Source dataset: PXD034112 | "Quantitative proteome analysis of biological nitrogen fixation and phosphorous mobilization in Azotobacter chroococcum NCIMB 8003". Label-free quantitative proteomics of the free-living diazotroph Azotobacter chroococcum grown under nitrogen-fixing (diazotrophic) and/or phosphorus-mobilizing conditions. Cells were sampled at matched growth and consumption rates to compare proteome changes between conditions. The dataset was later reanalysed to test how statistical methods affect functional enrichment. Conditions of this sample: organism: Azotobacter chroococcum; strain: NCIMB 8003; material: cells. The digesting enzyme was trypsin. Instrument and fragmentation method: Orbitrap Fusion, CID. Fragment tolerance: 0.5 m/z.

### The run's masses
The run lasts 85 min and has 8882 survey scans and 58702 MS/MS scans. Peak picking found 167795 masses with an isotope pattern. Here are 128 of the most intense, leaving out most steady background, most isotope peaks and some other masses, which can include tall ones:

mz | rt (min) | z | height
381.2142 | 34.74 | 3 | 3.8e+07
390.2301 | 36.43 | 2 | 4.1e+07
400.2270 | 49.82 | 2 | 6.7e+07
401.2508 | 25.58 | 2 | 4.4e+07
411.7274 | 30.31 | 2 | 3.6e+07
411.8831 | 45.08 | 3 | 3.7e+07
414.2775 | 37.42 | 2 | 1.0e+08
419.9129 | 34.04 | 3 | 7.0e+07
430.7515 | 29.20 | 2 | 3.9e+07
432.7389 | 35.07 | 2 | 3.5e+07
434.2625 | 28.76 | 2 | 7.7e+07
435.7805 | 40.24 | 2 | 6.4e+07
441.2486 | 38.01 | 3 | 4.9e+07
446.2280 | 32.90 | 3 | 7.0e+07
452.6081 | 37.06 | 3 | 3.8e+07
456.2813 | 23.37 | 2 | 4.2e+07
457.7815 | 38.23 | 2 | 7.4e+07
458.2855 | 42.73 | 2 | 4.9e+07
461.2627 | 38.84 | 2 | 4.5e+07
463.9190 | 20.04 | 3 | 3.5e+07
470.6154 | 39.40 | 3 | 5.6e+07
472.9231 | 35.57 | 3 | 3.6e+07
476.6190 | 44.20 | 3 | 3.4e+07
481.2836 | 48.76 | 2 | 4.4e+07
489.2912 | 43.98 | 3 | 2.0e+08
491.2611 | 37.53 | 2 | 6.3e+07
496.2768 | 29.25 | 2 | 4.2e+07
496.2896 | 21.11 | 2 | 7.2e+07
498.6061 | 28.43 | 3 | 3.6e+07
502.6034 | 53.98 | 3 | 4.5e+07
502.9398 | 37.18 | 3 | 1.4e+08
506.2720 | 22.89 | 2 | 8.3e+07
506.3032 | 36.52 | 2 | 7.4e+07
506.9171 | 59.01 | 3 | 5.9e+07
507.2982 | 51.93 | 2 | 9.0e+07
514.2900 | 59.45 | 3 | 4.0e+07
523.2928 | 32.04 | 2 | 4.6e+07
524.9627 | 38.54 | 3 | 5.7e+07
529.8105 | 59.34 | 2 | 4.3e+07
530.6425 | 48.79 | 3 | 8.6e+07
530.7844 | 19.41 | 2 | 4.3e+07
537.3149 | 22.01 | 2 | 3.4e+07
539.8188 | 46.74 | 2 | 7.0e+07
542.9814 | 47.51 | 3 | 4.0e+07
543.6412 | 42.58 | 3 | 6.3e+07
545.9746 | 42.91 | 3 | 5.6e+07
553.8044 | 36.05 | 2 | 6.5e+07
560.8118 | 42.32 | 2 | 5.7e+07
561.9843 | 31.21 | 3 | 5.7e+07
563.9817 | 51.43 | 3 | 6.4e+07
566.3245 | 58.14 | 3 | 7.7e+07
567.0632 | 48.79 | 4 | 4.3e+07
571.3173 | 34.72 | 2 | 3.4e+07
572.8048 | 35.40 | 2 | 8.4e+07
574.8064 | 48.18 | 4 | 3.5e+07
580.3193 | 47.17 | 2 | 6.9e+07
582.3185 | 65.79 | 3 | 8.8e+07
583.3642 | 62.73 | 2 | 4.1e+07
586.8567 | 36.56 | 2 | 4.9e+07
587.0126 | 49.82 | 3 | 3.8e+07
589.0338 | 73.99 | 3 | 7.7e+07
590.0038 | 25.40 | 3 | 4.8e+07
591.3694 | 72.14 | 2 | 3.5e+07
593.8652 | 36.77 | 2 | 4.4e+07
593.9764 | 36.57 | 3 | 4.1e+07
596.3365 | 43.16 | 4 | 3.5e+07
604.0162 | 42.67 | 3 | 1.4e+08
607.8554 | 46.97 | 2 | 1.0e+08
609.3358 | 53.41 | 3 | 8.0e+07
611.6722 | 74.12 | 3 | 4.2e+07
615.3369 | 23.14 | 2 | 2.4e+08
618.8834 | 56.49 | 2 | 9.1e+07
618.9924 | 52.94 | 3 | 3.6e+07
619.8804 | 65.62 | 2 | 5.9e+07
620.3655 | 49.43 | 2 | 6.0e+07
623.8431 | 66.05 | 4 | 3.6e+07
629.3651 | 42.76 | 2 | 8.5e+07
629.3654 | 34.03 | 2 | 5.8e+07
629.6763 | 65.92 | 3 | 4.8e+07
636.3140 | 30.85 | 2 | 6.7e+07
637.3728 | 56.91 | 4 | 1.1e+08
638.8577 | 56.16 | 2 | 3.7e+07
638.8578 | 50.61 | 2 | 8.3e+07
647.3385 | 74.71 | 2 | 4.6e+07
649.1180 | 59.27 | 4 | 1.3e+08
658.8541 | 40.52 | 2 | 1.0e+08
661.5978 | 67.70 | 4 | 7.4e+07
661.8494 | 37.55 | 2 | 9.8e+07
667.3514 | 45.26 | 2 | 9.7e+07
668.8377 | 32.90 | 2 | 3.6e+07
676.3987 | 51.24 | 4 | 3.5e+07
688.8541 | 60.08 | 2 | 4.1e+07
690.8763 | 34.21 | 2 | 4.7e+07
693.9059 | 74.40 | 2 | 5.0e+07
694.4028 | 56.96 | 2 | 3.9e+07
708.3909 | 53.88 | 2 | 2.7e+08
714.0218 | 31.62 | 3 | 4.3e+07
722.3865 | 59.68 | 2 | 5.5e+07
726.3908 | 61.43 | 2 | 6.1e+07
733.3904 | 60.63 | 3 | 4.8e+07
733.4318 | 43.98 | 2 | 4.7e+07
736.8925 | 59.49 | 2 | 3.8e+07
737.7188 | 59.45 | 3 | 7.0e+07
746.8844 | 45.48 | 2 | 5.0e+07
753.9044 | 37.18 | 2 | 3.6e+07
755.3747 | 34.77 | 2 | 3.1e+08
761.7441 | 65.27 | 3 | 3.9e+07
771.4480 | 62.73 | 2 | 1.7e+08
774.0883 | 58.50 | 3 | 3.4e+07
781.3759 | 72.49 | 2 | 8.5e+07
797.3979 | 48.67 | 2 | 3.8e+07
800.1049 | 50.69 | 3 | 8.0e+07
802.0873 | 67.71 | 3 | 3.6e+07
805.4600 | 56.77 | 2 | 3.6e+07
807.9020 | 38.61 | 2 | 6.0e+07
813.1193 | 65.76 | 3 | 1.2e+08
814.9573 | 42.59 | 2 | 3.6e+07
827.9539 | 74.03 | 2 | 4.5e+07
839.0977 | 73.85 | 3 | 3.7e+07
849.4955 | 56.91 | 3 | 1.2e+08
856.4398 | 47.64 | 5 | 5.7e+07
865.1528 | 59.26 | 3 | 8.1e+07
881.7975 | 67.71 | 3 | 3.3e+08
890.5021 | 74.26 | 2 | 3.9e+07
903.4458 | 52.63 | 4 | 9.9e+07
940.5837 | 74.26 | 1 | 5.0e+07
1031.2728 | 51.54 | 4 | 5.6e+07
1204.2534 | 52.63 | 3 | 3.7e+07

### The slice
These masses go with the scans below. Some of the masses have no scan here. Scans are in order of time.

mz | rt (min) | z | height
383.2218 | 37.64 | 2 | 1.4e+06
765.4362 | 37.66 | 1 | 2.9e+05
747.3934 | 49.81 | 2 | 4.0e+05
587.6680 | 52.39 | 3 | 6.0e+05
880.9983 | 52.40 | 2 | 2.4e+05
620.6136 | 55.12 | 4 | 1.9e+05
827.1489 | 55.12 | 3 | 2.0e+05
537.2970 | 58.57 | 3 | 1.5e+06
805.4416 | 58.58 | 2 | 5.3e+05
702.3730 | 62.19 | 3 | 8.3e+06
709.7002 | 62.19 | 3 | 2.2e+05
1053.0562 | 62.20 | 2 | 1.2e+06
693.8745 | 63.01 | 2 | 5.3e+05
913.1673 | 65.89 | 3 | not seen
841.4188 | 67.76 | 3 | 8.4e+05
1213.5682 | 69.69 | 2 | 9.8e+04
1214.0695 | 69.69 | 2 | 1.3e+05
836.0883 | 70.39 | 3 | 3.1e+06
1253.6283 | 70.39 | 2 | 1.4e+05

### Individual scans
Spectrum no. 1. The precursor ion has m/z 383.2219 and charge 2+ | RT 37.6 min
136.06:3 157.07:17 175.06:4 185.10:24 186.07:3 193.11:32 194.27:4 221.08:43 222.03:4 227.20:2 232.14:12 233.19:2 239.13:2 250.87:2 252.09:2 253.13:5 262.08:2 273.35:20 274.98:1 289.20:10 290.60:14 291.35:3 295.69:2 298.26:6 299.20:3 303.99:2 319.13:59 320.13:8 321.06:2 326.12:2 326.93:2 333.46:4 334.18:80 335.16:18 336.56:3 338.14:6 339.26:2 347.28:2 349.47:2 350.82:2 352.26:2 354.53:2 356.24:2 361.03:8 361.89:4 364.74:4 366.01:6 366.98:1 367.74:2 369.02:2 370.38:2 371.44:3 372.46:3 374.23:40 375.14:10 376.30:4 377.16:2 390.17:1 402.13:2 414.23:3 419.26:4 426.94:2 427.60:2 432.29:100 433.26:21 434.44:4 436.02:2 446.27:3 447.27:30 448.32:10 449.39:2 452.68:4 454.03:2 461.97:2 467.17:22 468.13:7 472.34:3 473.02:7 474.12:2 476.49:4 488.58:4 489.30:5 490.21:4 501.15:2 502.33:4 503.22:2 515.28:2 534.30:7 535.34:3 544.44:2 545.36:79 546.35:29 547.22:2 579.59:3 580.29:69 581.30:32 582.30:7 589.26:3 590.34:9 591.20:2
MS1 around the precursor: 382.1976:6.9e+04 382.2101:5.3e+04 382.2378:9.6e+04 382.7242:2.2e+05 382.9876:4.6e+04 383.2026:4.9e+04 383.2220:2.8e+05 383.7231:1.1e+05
Match: GYLLSGR
Match probability: 0.90
Could also be: GYLISGR (confidence 0.10)
These differ only by I and L, which have the same mass.
Annotated peaks, taking the likeliest candidate: 136.06: immonium Y; 157.07: y1-H2O; 175.06: y1; 193.11: a2; 221.08: b2; 232.14: y2; 273.35: y5^2; 319.13: y3; 334.18: b3; 374.23: parent-H2O^2; 414.23: y4-H2O; 432.29: y4; 433.26: y4 isotope; 447.27: b4; 448.32: b4 isotope; 534.30: b5; 535.34: b5 isotope; 545.36: y5; 546.35: y5 isotope

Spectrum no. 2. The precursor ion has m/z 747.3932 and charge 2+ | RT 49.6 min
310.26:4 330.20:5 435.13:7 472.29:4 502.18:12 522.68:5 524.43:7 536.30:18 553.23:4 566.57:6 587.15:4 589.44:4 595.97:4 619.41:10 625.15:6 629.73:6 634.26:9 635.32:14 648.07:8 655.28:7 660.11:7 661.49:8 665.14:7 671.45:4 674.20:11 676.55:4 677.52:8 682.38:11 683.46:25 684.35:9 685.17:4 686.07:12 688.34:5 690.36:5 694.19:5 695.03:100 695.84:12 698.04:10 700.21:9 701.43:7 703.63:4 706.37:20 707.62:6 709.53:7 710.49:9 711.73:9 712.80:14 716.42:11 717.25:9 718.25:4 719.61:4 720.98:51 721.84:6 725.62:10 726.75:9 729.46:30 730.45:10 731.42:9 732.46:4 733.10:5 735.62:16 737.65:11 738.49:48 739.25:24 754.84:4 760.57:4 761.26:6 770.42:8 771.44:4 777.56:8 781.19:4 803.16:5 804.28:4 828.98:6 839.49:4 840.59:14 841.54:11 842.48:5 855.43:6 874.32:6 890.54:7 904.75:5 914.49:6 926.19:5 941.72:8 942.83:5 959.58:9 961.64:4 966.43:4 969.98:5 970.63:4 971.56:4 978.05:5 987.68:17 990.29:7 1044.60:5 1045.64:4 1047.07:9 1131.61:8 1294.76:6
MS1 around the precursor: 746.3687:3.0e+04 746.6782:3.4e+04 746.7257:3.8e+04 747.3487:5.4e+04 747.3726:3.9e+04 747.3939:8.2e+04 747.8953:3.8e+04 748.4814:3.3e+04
Match: QAYSGPLAAVTGSSGK
Match probability: 0.99
Annotated peaks: 435.13: y5; 536.30: y6; 587.15: b6-NH3; 635.32: y7; 683.46: y15^2; 688.34: y8-H2O; 700.21: b7-NH3; 706.37: y8; 738.49: parent-H2O^2; 770.42: b8-H2O; 777.56: y9; 890.54: y10; 970.63: y11-NH3; 987.68: y11; 1044.60: y12; 1045.64: y12 isotope; 1131.61: y13; 1294.76: y14

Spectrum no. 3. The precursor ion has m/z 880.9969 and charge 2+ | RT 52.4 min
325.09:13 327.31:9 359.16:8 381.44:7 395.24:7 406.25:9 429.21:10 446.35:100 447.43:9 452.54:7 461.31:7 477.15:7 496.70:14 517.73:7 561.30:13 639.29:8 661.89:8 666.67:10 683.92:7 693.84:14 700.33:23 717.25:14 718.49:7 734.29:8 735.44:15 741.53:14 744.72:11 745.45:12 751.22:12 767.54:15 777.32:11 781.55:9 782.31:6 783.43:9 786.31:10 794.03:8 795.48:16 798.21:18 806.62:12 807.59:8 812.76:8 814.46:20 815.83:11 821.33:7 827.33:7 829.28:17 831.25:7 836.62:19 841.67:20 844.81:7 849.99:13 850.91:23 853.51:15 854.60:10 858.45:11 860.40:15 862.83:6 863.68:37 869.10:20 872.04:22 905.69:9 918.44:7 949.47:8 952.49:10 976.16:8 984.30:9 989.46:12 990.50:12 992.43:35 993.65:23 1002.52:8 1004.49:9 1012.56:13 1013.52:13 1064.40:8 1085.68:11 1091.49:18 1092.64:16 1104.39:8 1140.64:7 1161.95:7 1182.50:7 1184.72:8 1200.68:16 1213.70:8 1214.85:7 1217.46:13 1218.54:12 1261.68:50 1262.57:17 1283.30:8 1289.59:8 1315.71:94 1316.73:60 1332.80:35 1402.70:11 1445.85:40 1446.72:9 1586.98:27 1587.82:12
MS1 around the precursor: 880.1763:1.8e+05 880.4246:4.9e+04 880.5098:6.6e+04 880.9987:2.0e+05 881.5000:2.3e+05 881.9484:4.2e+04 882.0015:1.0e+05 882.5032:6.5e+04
Match: AQVIAGLVYERDSIAR
Match probability: 0.85
Annotated peaks: 359.16: y3; 395.24: b4-NH3; 429.21: y4-NH3; 446.35: y4; 447.43: y4 isotope; 561.30: y5; 700.33: y6-NH3; 717.25: y6; 735.44: b8-NH3; 781.55: y14^2; 872.04: parent-H2O^2; 992.43: y8-NH3; 1200.68: b11; 1261.68: y11-NH3; 1262.57: y11-NH3 isotope; 1315.71: b12; 1316.73: b12 isotope; 1332.80: y12-NH3; 1402.70: b13; 1445.85: y13-NH3; 1446.72: y13-NH3 isotope; 1586.98: b15; 1587.82: b15 isotope

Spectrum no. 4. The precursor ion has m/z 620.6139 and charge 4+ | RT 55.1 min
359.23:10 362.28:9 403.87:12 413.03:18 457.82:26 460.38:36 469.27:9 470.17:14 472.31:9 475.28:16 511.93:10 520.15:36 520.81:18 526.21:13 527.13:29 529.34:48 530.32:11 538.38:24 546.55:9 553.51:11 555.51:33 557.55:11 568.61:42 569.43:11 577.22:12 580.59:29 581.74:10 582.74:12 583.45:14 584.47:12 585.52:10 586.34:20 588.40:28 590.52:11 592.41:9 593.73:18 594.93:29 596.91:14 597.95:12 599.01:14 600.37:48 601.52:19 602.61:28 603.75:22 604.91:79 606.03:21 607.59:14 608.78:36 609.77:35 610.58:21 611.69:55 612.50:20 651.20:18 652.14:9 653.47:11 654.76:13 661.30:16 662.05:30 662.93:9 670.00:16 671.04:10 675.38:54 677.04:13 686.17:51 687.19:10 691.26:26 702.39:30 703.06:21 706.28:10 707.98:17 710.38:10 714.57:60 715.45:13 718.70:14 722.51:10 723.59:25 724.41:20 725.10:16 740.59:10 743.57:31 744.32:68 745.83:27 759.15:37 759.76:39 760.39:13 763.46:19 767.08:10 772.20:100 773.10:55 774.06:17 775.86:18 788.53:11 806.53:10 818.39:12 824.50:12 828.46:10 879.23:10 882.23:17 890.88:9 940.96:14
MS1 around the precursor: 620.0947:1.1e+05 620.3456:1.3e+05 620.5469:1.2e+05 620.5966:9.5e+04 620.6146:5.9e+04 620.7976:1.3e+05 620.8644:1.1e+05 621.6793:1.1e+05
Match: SARPVVITIDGPSGSGKGTVAGLLAR
Match probability: 0.99
Annotated peaks: 359.23: y3; 472.31: y4; 529.34: y5; 530.32: y5 isotope; 555.51: b11^2; 600.37: y6; 601.52: y6 isotope; 686.17: y15^2; 714.57: y16^2; 723.59: b7; 772.20: y17^2; 824.50: b8; 828.46: y18^2; 879.23: y19^2

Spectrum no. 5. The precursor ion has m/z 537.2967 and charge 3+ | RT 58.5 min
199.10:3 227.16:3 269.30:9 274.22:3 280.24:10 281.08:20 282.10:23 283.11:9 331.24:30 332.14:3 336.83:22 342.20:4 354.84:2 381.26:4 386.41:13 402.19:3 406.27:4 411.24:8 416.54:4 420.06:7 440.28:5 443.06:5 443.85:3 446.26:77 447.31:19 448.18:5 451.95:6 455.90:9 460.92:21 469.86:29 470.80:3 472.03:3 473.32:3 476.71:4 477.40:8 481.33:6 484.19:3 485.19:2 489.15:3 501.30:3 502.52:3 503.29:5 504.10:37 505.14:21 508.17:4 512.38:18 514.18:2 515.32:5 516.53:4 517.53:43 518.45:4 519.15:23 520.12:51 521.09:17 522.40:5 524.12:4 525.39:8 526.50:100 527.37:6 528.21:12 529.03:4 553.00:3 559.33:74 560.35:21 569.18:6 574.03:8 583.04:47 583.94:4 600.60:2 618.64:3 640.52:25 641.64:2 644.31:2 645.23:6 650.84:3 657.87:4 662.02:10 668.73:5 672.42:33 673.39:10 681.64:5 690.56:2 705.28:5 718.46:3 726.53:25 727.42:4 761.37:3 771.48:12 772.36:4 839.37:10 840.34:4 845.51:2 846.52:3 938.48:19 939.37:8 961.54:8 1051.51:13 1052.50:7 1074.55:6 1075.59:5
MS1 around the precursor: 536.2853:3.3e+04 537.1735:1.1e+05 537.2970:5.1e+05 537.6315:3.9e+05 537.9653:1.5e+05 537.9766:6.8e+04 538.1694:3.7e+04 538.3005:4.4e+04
Match: GTESDHVLVLIDGVR
Match probability: 0.99
Annotated peaks: 274.22: y2; 280.24: y5^2; 331.24: y3; 336.83: y6^2; 386.41: y7^2; 411.24: b8-H2O^2; 446.26: y4; 447.31: y4 isotope; 460.92: b9-H2O^2; 469.86: b9^2; 517.53: b10-H2O^2; 526.50: b10^2; 559.33: y5; 560.35: y5 isotope; 583.04: b11^2; 640.52: b12^2; 662.02: y12^2; 672.42: y6; 673.39: y6 isotope; 726.53: y13^2; 771.48: y7; 772.36: y7 isotope; 839.37: b8; 840.34: b8 isotope; 938.48: b9; 939.37: b9 isotope; 1051.51: b10; 1052.50: b10 isotope

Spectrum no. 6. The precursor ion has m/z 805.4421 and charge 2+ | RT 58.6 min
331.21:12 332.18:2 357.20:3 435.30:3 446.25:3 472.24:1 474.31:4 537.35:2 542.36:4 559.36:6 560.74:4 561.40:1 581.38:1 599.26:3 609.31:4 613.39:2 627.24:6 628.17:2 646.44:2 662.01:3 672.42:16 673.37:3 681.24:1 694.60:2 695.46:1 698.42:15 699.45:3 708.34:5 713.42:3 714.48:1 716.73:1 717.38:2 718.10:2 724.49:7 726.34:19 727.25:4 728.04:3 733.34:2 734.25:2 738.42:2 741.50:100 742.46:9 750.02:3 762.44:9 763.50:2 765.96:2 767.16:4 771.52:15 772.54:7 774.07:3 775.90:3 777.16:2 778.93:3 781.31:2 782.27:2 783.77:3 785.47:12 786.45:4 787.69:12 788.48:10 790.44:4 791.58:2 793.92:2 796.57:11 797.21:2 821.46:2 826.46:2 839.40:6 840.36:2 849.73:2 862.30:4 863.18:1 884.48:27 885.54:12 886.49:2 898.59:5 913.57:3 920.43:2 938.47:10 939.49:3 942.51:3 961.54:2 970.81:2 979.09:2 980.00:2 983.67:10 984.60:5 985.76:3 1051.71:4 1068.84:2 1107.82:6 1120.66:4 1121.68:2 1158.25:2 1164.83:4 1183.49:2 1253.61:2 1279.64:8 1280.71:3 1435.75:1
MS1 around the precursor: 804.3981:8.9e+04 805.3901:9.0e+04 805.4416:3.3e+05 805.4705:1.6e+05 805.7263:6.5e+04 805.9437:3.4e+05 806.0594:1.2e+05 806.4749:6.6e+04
Same neutral mass as scan 5, in a different charge state and at about the same time. Recurring here: scan 5's b8, b9, y3, y4, y5, y6, y7 and y12^2.
Match: GTESDHVLVLIDGVR
Match probability: 0.99
Annotated peaks: 331.21: y3; 357.20: b4-H2O; 446.25: y4; 542.36: y5-NH3; 559.36: y5; 599.26: a6; 609.31: b6-H2O; 627.24: b6; 628.17: b6 isotope; 662.01: y12^2; 672.42: y6; 673.37: y6 isotope; 698.42: a7; 708.34: b7-H2O; 726.34: b7; 727.25: b7 isotope; 771.52: y7; 772.54: y7 isotope; 796.57: parent-H2O^2; 821.46: b8-H2O; 839.40: b8; 840.36: b8 isotope; 884.48: y8; 885.54: y8 isotope; 920.43: b9-H2O; 938.47: b9; 939.49: b9 isotope; 983.67: y9; 984.60: y9 isotope; 1120.66: y10; 1121.68: y10 isotope; 1279.64: b12; 1280.71: b12 isotope; 1435.75: b14

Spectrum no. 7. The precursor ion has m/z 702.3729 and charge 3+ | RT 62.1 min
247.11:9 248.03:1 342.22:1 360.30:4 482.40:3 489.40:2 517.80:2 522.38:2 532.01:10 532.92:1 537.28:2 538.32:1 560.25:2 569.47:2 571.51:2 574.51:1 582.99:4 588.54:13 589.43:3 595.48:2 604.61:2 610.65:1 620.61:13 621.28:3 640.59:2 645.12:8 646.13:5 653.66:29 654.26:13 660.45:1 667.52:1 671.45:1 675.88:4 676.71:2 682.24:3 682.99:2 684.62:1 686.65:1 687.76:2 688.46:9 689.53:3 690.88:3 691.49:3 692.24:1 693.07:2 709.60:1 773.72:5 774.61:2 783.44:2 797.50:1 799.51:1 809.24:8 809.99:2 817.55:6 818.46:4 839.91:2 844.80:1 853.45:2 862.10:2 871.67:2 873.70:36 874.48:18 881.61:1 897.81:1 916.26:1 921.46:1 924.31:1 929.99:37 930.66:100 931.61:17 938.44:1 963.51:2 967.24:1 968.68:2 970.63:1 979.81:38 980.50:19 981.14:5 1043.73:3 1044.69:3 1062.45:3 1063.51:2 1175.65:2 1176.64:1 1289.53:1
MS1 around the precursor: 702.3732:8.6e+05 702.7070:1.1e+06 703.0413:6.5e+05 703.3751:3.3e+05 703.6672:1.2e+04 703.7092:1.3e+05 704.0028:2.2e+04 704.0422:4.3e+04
Match: AGHGDVPVDDVIIEKAEIVE
Match probability: 0.99
Annotated peaks: 247.11: y2; 360.30: y3; 482.40: b10^2; 532.01: b11^2; 588.54: b12^2; 620.61: b18^3 or y11-H2O^2; 645.12: b13^2; 653.66: b19^3; 688.46: y6; 689.53: y6 isotope; 773.72: b15^2; 809.24: b16^2; 817.55: y7; 818.46: y7 isotope; 873.70: b17^2; 929.99: b18^2; 930.66: y8; 931.61: y8 isotope; 979.81: b19^2; 980.50: y18-H2O^2 or y18-NH3^2; 1043.73: y9; 1062.45: b11; 1175.65: b12; 1176.64: b12 isotope

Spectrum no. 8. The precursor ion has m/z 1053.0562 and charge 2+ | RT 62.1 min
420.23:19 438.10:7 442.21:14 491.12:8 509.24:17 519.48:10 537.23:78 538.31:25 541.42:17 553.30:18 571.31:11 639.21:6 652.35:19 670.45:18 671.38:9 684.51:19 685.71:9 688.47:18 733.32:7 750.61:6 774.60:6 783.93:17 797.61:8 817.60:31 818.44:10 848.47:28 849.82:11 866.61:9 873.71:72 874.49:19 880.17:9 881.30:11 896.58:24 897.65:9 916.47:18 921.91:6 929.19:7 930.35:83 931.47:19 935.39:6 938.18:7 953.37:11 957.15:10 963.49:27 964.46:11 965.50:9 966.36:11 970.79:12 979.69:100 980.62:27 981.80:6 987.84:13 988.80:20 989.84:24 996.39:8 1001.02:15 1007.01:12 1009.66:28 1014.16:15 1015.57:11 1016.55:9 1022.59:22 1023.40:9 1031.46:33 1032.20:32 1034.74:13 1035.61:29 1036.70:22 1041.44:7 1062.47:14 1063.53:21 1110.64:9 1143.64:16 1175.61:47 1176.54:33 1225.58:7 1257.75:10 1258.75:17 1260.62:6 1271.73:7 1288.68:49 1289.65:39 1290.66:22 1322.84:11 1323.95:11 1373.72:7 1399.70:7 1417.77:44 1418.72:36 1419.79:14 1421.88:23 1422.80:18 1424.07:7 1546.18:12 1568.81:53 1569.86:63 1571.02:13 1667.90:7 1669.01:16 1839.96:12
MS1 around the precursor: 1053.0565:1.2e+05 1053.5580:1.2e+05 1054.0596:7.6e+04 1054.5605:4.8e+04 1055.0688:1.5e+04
Same neutral mass as scan 7, at another charge and at about the same time. The peaks in common include that scan's b11, b12, b17^2, b19^2, y6 and y7.
Match: AGHGDVPVDDVIIEKAEIVE
Match probability: 0.99
Annotated peaks: 420.23: b5-H2O; 438.10: b5; 509.24: a6; 537.23: b6; 538.31: b6 isotope; 670.45: y6-H2O; 688.47: y6; 733.32: b8; 817.60: y7; 818.44: y7 isotope; 848.47: b9; 873.71: b17^2; 930.35: b18^2 or y8; 935.39: a10; 963.49: b10; 964.46: b10 isotope; 979.69: b19^2; 1062.47: b11; 1175.61: b12; 1176.54: b12 isotope; 1257.75: y11; 1260.62: a13; 1271.73: b13-NH3; 1288.68: b13; 1289.65: b13 isotope; 1399.70: b14-H2O; 1417.77: b14; 1418.72: b14 isotope; 1568.81: y14; 1569.86: y14 isotope; 1667.90: y15; 1839.96: y17

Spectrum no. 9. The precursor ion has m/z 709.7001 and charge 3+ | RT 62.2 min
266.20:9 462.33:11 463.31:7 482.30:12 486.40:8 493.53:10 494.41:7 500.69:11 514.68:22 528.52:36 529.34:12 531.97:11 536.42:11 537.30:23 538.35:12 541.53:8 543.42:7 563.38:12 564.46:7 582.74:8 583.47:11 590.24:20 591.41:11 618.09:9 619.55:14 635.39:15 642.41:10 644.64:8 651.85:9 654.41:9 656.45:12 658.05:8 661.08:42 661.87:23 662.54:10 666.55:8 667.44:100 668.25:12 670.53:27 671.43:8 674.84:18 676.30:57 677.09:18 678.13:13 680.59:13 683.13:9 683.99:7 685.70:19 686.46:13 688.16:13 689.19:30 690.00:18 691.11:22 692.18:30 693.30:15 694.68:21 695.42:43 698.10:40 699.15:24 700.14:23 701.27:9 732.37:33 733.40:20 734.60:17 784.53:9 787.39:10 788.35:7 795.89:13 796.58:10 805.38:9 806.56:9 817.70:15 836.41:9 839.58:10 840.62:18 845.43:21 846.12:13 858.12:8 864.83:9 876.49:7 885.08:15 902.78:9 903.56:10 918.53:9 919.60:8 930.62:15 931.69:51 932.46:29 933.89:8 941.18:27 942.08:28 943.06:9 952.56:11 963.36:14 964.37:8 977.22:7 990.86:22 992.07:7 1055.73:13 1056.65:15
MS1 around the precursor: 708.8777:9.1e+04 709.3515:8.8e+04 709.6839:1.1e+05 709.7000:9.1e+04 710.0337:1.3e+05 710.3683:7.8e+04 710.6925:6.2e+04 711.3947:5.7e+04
Relative to scan 8, the neutral mass is about 21.98 Da heavier. The peaks in common include scan 8's b6 and b10. Moved by the same mass: that scan's y7 to 839.58.
Match: AGHGDVPVDDVIIEKAEIVE plus a sodium ion in place of a proton (+21.982 Da), site not determined
Match probability: 0.90
Annotated peaks: 266.20: b3; 482.30: b10^2; 531.97: b11^2; 537.30: b6; 582.74: y10^2; 661.08: b19^3 or y18-H2O^3; 667.44: y18^3; 698.10: y12^2; 784.53: b15^2; 795.89: y14^2; 839.58: y7; 845.43: y15^2; 931.69: y17^2; 941.18: b18^2; 952.56: y8; 963.36: b10; 964.37: b10 isotope

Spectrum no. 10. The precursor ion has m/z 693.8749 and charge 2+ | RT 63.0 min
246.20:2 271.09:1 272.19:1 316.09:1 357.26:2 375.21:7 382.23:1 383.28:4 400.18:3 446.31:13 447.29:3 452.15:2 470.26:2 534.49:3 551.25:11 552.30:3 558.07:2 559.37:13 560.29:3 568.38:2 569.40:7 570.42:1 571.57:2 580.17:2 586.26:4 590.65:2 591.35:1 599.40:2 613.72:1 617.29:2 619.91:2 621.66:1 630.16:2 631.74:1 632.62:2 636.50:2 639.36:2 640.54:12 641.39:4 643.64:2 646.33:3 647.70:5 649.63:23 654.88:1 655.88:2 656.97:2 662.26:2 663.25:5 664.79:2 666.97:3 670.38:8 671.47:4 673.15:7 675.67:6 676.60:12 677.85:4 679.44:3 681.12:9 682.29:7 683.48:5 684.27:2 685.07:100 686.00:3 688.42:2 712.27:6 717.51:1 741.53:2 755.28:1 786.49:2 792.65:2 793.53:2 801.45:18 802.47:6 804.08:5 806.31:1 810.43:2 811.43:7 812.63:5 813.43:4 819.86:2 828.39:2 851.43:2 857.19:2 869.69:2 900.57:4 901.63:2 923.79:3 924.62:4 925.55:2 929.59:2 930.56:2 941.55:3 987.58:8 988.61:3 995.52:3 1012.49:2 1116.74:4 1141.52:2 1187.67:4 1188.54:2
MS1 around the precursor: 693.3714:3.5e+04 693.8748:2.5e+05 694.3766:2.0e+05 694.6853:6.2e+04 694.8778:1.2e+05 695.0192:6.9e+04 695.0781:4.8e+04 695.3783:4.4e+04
Match: QAAESVLELAERA
Match probability: 0.99
Annotated peaks: 246.20: y2; 357.26: y3-H2O; 375.21: y3; 383.28: b4-NH3; 400.18: b4; 446.31: y4; 447.29: y4 isotope; 470.26: b5-NH3; 559.37: y5; 560.29: y5 isotope; 568.38: b6-H2O; 586.26: b6; 640.54: b12-H2O^2; 649.63: b12^2; 670.38: y6-H2O; 685.07: parent-H2O^2; 688.42: y6; 801.45: y7; 802.47: y7 isotope; 810.43: b8-H2O; 811.43: b8-NH3; 900.57: y8; 901.63: y8 isotope; 941.55: b9; 987.58: y9; 988.61: y9 isotope; 995.52: b10-NH3; 1012.49: b10; 1141.52: b11; 1187.67: y11; 1188.54: y11 isotope

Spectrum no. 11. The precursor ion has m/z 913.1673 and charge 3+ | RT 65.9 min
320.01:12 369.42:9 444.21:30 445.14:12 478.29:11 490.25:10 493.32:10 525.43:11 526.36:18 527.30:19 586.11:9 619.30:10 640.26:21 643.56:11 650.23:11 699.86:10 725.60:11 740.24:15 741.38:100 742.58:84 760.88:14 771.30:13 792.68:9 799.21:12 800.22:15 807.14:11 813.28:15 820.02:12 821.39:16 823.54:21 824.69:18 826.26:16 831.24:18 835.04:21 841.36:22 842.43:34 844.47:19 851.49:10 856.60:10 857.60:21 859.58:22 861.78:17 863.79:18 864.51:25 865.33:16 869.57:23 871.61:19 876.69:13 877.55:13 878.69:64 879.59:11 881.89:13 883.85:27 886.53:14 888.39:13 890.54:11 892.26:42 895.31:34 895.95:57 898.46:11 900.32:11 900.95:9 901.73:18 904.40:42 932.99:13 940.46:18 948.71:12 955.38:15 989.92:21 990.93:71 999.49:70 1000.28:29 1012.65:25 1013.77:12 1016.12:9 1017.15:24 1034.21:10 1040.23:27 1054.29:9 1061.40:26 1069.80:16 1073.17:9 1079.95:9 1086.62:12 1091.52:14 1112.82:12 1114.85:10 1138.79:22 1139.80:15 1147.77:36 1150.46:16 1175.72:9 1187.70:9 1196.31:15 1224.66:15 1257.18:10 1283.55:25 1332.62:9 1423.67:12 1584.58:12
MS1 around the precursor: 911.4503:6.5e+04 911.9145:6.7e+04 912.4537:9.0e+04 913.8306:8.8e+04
Match: RNQLGLLSEEEGVATAGGLTPSLPATR
Match probability: 0.90
Annotated peaks: 444.21: y4; 445.14: y4 isotope; 741.38: y7; 835.04: b16^2; 842.43: y8; 863.79: b17^2 or y18^2; 892.26: b18^2; 948.71: b19^2; 955.38: y9; 999.49: b20^2; 1012.65: y10; 1013.77: y10 isotope; 1147.77: b23^2; 1196.31: b24^2

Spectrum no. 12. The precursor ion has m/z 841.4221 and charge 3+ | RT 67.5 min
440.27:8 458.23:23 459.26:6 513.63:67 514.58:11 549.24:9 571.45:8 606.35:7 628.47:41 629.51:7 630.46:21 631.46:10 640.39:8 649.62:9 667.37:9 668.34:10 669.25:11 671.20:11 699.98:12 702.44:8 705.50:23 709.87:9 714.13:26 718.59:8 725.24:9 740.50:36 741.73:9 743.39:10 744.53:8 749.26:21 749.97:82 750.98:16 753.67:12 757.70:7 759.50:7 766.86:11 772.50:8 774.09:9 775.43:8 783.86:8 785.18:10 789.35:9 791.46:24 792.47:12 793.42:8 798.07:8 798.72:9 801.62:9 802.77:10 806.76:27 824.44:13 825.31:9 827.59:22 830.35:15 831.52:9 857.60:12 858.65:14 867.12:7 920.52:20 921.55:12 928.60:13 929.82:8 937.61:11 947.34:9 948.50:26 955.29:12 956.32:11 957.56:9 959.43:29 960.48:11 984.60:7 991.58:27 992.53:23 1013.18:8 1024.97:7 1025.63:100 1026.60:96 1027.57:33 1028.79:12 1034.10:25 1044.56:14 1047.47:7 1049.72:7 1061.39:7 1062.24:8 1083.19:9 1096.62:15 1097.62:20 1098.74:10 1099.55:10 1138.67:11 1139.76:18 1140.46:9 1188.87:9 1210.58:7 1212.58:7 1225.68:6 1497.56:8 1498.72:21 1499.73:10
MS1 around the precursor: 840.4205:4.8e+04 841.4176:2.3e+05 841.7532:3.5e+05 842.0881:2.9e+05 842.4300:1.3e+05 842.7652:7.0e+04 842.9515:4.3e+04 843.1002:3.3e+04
Match: ASYSM[Oxidation]EFSKYSEAPANIAEAIVK
Match probability: 0.98
Annotated peaks: 513.63: y10^2; 630.46: y6; 631.46: y6 isotope; 649.62: b11^2; 714.13: b12^2; 740.50: b13-H2O^2; 743.39: y7; 749.26: b13^2; 798.07: b14^2; 802.77: y15^2; 857.60: y8; 928.60: y9; 1025.63: y10; 1047.47: b9; 1096.62: y11; 1188.87: b22^2; 1210.58: b10; 1225.68: y12; 1497.56: b13

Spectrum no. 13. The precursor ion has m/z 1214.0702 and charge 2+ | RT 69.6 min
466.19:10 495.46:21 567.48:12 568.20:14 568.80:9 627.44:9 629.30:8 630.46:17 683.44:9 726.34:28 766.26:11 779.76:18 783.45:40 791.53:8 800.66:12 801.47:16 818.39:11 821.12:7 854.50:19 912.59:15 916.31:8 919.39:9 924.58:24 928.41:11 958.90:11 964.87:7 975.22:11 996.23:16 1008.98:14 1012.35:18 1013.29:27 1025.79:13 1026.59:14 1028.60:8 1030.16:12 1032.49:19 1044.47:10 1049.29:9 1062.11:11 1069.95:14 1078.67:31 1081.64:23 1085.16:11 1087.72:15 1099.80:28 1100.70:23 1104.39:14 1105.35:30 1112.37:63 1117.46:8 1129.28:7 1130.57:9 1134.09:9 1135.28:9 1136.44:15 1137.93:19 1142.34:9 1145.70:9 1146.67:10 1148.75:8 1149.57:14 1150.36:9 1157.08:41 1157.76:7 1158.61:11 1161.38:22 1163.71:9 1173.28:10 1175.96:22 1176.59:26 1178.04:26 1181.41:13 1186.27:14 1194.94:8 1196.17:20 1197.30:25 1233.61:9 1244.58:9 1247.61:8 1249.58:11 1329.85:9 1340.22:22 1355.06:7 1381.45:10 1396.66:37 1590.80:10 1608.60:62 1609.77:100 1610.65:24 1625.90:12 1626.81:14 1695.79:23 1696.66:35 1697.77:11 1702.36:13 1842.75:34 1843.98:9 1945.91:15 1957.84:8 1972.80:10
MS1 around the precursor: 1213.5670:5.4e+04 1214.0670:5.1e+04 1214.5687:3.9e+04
Match: QVDQLFSPDGYYTEGPYYQR as its M+1 isotope
Match probability: 0.99
Annotated peaks: 466.19: y3; 629.30: y4; 726.34: y5; 783.45: y6; 801.47: b7-NH3; 818.39: b7; 1149.57: y19^2; 1176.59: y9; 1233.61: b11-NH3; 1396.66: y11; 1608.60: y13; 1695.79: y14; 1842.75: y15

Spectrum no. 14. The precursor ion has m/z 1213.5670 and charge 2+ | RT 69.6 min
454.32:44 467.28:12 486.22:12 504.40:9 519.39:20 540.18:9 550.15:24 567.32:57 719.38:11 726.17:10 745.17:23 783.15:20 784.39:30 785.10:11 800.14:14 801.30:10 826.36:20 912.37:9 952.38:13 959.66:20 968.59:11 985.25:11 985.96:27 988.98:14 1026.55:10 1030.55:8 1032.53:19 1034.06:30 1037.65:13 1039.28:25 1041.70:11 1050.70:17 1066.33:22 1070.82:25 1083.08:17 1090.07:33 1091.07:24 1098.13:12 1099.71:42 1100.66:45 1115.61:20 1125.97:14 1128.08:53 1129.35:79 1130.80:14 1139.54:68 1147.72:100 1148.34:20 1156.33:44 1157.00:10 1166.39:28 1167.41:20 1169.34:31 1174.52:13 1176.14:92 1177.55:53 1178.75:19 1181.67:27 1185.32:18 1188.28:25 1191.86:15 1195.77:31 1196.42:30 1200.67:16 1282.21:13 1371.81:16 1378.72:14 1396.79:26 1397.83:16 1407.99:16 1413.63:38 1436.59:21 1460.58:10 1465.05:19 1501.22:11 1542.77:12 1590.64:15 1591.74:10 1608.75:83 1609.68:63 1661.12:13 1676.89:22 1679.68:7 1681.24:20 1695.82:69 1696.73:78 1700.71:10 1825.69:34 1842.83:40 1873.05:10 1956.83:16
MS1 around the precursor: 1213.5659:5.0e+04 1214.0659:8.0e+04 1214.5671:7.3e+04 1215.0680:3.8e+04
Match: QVDQLFSPDGYYTEGPYYQR
Match probability: 0.99
Annotated peaks: 454.32: b4-NH3; 567.32: b5-NH3; 912.37: y7; 1030.55: b9; 1396.79: y11; 1397.83: y11 isotope; 1413.63: b12; 1608.75: y13; 1609.68: y13 isotope; 1695.82: y14; 1696.73: y14 isotope; 1700.71: b15; 1842.83: y15

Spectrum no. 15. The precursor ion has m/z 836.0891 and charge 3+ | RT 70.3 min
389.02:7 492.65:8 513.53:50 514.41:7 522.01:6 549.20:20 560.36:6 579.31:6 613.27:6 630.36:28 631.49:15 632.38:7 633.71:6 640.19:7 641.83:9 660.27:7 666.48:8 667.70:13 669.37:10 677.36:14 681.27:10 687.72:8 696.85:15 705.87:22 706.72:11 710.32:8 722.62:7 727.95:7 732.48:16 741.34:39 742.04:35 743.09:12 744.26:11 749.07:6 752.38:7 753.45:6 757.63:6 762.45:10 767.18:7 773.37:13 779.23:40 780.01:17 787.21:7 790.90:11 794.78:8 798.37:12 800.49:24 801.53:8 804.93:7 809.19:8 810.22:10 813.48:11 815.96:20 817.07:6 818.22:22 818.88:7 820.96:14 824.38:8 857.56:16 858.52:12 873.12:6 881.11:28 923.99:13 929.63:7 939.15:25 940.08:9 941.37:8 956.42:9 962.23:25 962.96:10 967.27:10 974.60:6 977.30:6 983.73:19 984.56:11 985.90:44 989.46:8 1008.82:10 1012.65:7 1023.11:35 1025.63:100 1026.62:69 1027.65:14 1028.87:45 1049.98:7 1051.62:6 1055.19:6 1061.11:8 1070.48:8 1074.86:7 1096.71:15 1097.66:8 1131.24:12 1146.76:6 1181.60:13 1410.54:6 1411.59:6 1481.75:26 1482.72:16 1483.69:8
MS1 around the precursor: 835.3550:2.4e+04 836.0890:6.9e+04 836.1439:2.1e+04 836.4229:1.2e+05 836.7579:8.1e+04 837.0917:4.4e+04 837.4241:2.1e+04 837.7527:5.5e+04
Relative to scan 12, this peptide measures about 16.00 Da lighter. The peaks in common include that scan's y6, y8, y10, y10^2 and y11. Moved by the same mass, divided by the ion's charge: scan 12's b12^2 to 705.87, b13 to 1481.75, b13^2 to 741.34.
Match: ASYSMEFSKYSEAPANIAEAIVK
Match probability: 0.99
Annotated peaks: 513.53: y10^2; 549.20: y11^2; 630.36: y6; 631.49: y6 isotope; 669.37: b6; 696.85: b12-H2O^2; 705.87: b12^2; 732.48: b13-H2O^2; 741.34: b13^2; 798.37: b7-H2O; 857.56: y8; 939.15: b17^2; 974.60: b18^2; 1025.63: y10; 1026.62: y10 isotope; 1096.71: y11; 1097.66: y11 isotope; 1131.24: b21^2; 1410.54: b12; 1411.59: b12 isotope; 1481.75: b13; 1482.72: b13 isotope

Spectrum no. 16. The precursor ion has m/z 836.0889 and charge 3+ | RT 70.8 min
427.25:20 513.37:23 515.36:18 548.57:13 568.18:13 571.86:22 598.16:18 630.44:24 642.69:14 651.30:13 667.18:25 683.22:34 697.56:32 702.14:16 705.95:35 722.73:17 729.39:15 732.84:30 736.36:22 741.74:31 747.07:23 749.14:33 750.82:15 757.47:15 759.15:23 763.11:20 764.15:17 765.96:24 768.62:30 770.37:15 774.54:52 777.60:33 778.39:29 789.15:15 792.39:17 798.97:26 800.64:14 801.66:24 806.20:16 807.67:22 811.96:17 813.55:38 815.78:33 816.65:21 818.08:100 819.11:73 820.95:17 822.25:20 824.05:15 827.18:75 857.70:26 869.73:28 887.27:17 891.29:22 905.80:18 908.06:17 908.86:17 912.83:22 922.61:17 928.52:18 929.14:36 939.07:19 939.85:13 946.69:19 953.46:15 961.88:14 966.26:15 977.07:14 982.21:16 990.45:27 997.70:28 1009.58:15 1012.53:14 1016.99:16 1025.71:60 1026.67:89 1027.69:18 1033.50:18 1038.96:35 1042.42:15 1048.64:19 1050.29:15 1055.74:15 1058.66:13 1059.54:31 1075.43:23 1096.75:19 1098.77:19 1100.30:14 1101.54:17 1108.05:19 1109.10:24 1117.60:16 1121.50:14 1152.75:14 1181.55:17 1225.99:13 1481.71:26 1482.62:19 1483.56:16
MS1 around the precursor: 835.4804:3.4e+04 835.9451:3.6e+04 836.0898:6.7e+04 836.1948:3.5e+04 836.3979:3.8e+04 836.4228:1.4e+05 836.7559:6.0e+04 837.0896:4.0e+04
Same precursor as scan 15. Recurring here: scan 15's b12^2, b13, b13^2, b17^2, y6, y8, y10 and y11.
Match: ASYSMEFSKYSEAPANIAEAIVK
Match probability: 0.90
Annotated peaks: 630.44: y6; 651.30: b6-H2O; 705.95: b12^2; 741.74: b13^2; 857.70: y8; 928.52: y9; 939.07: b17^2; 1025.71: y10; 1038.96: b19^2; 1096.75: y11; 1481.71: b13; 1482.62: b13 isotope

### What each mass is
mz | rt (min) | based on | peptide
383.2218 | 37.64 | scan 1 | GYLLSGR
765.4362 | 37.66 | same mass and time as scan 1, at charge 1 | GYLLSGR
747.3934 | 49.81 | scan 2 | QAYSGPLAAVTGSSGK
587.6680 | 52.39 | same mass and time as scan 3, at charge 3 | AQVIAGLVYERDSIAR
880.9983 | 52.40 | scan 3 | AQVIAGLVYERDSIAR
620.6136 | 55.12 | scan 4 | SARPVVITIDGPSGSGKGTVAGLLAR
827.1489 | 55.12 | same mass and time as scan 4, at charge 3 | SARPVVITIDGPSGSGKGTVAGLLAR
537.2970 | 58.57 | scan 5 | GTESDHVLVLIDGVR
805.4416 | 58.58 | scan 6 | GTESDHVLVLIDGVR
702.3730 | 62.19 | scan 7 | AGHGDVPVDDVIIEKAEIVE
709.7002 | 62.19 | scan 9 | AGHGDVPVDDVIIEKAEIVE with a sodium ion in place of a proton (+21.982 Da); the site is not settled
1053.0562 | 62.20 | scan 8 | AGHGDVPVDDVIIEKAEIVE
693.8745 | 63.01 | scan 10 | QAAESVLELAERA
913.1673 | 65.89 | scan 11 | RNQLGLLSEEEGVATAGGLTPSLPATR
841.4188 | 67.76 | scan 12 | ASYSM[Oxidation]EFSKYSEAPANIAEAIVK
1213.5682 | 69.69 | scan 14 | QVDQLFSPDGYYTEGPYYQR
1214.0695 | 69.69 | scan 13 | QVDQLFSPDGYYTEGPYYQR as its M+1 isotope
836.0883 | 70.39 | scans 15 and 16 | ASYSMEFSKYSEAPANIAEAIVK
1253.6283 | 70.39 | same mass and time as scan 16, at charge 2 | ASYSMEFSKYSEAPANIAEAIVK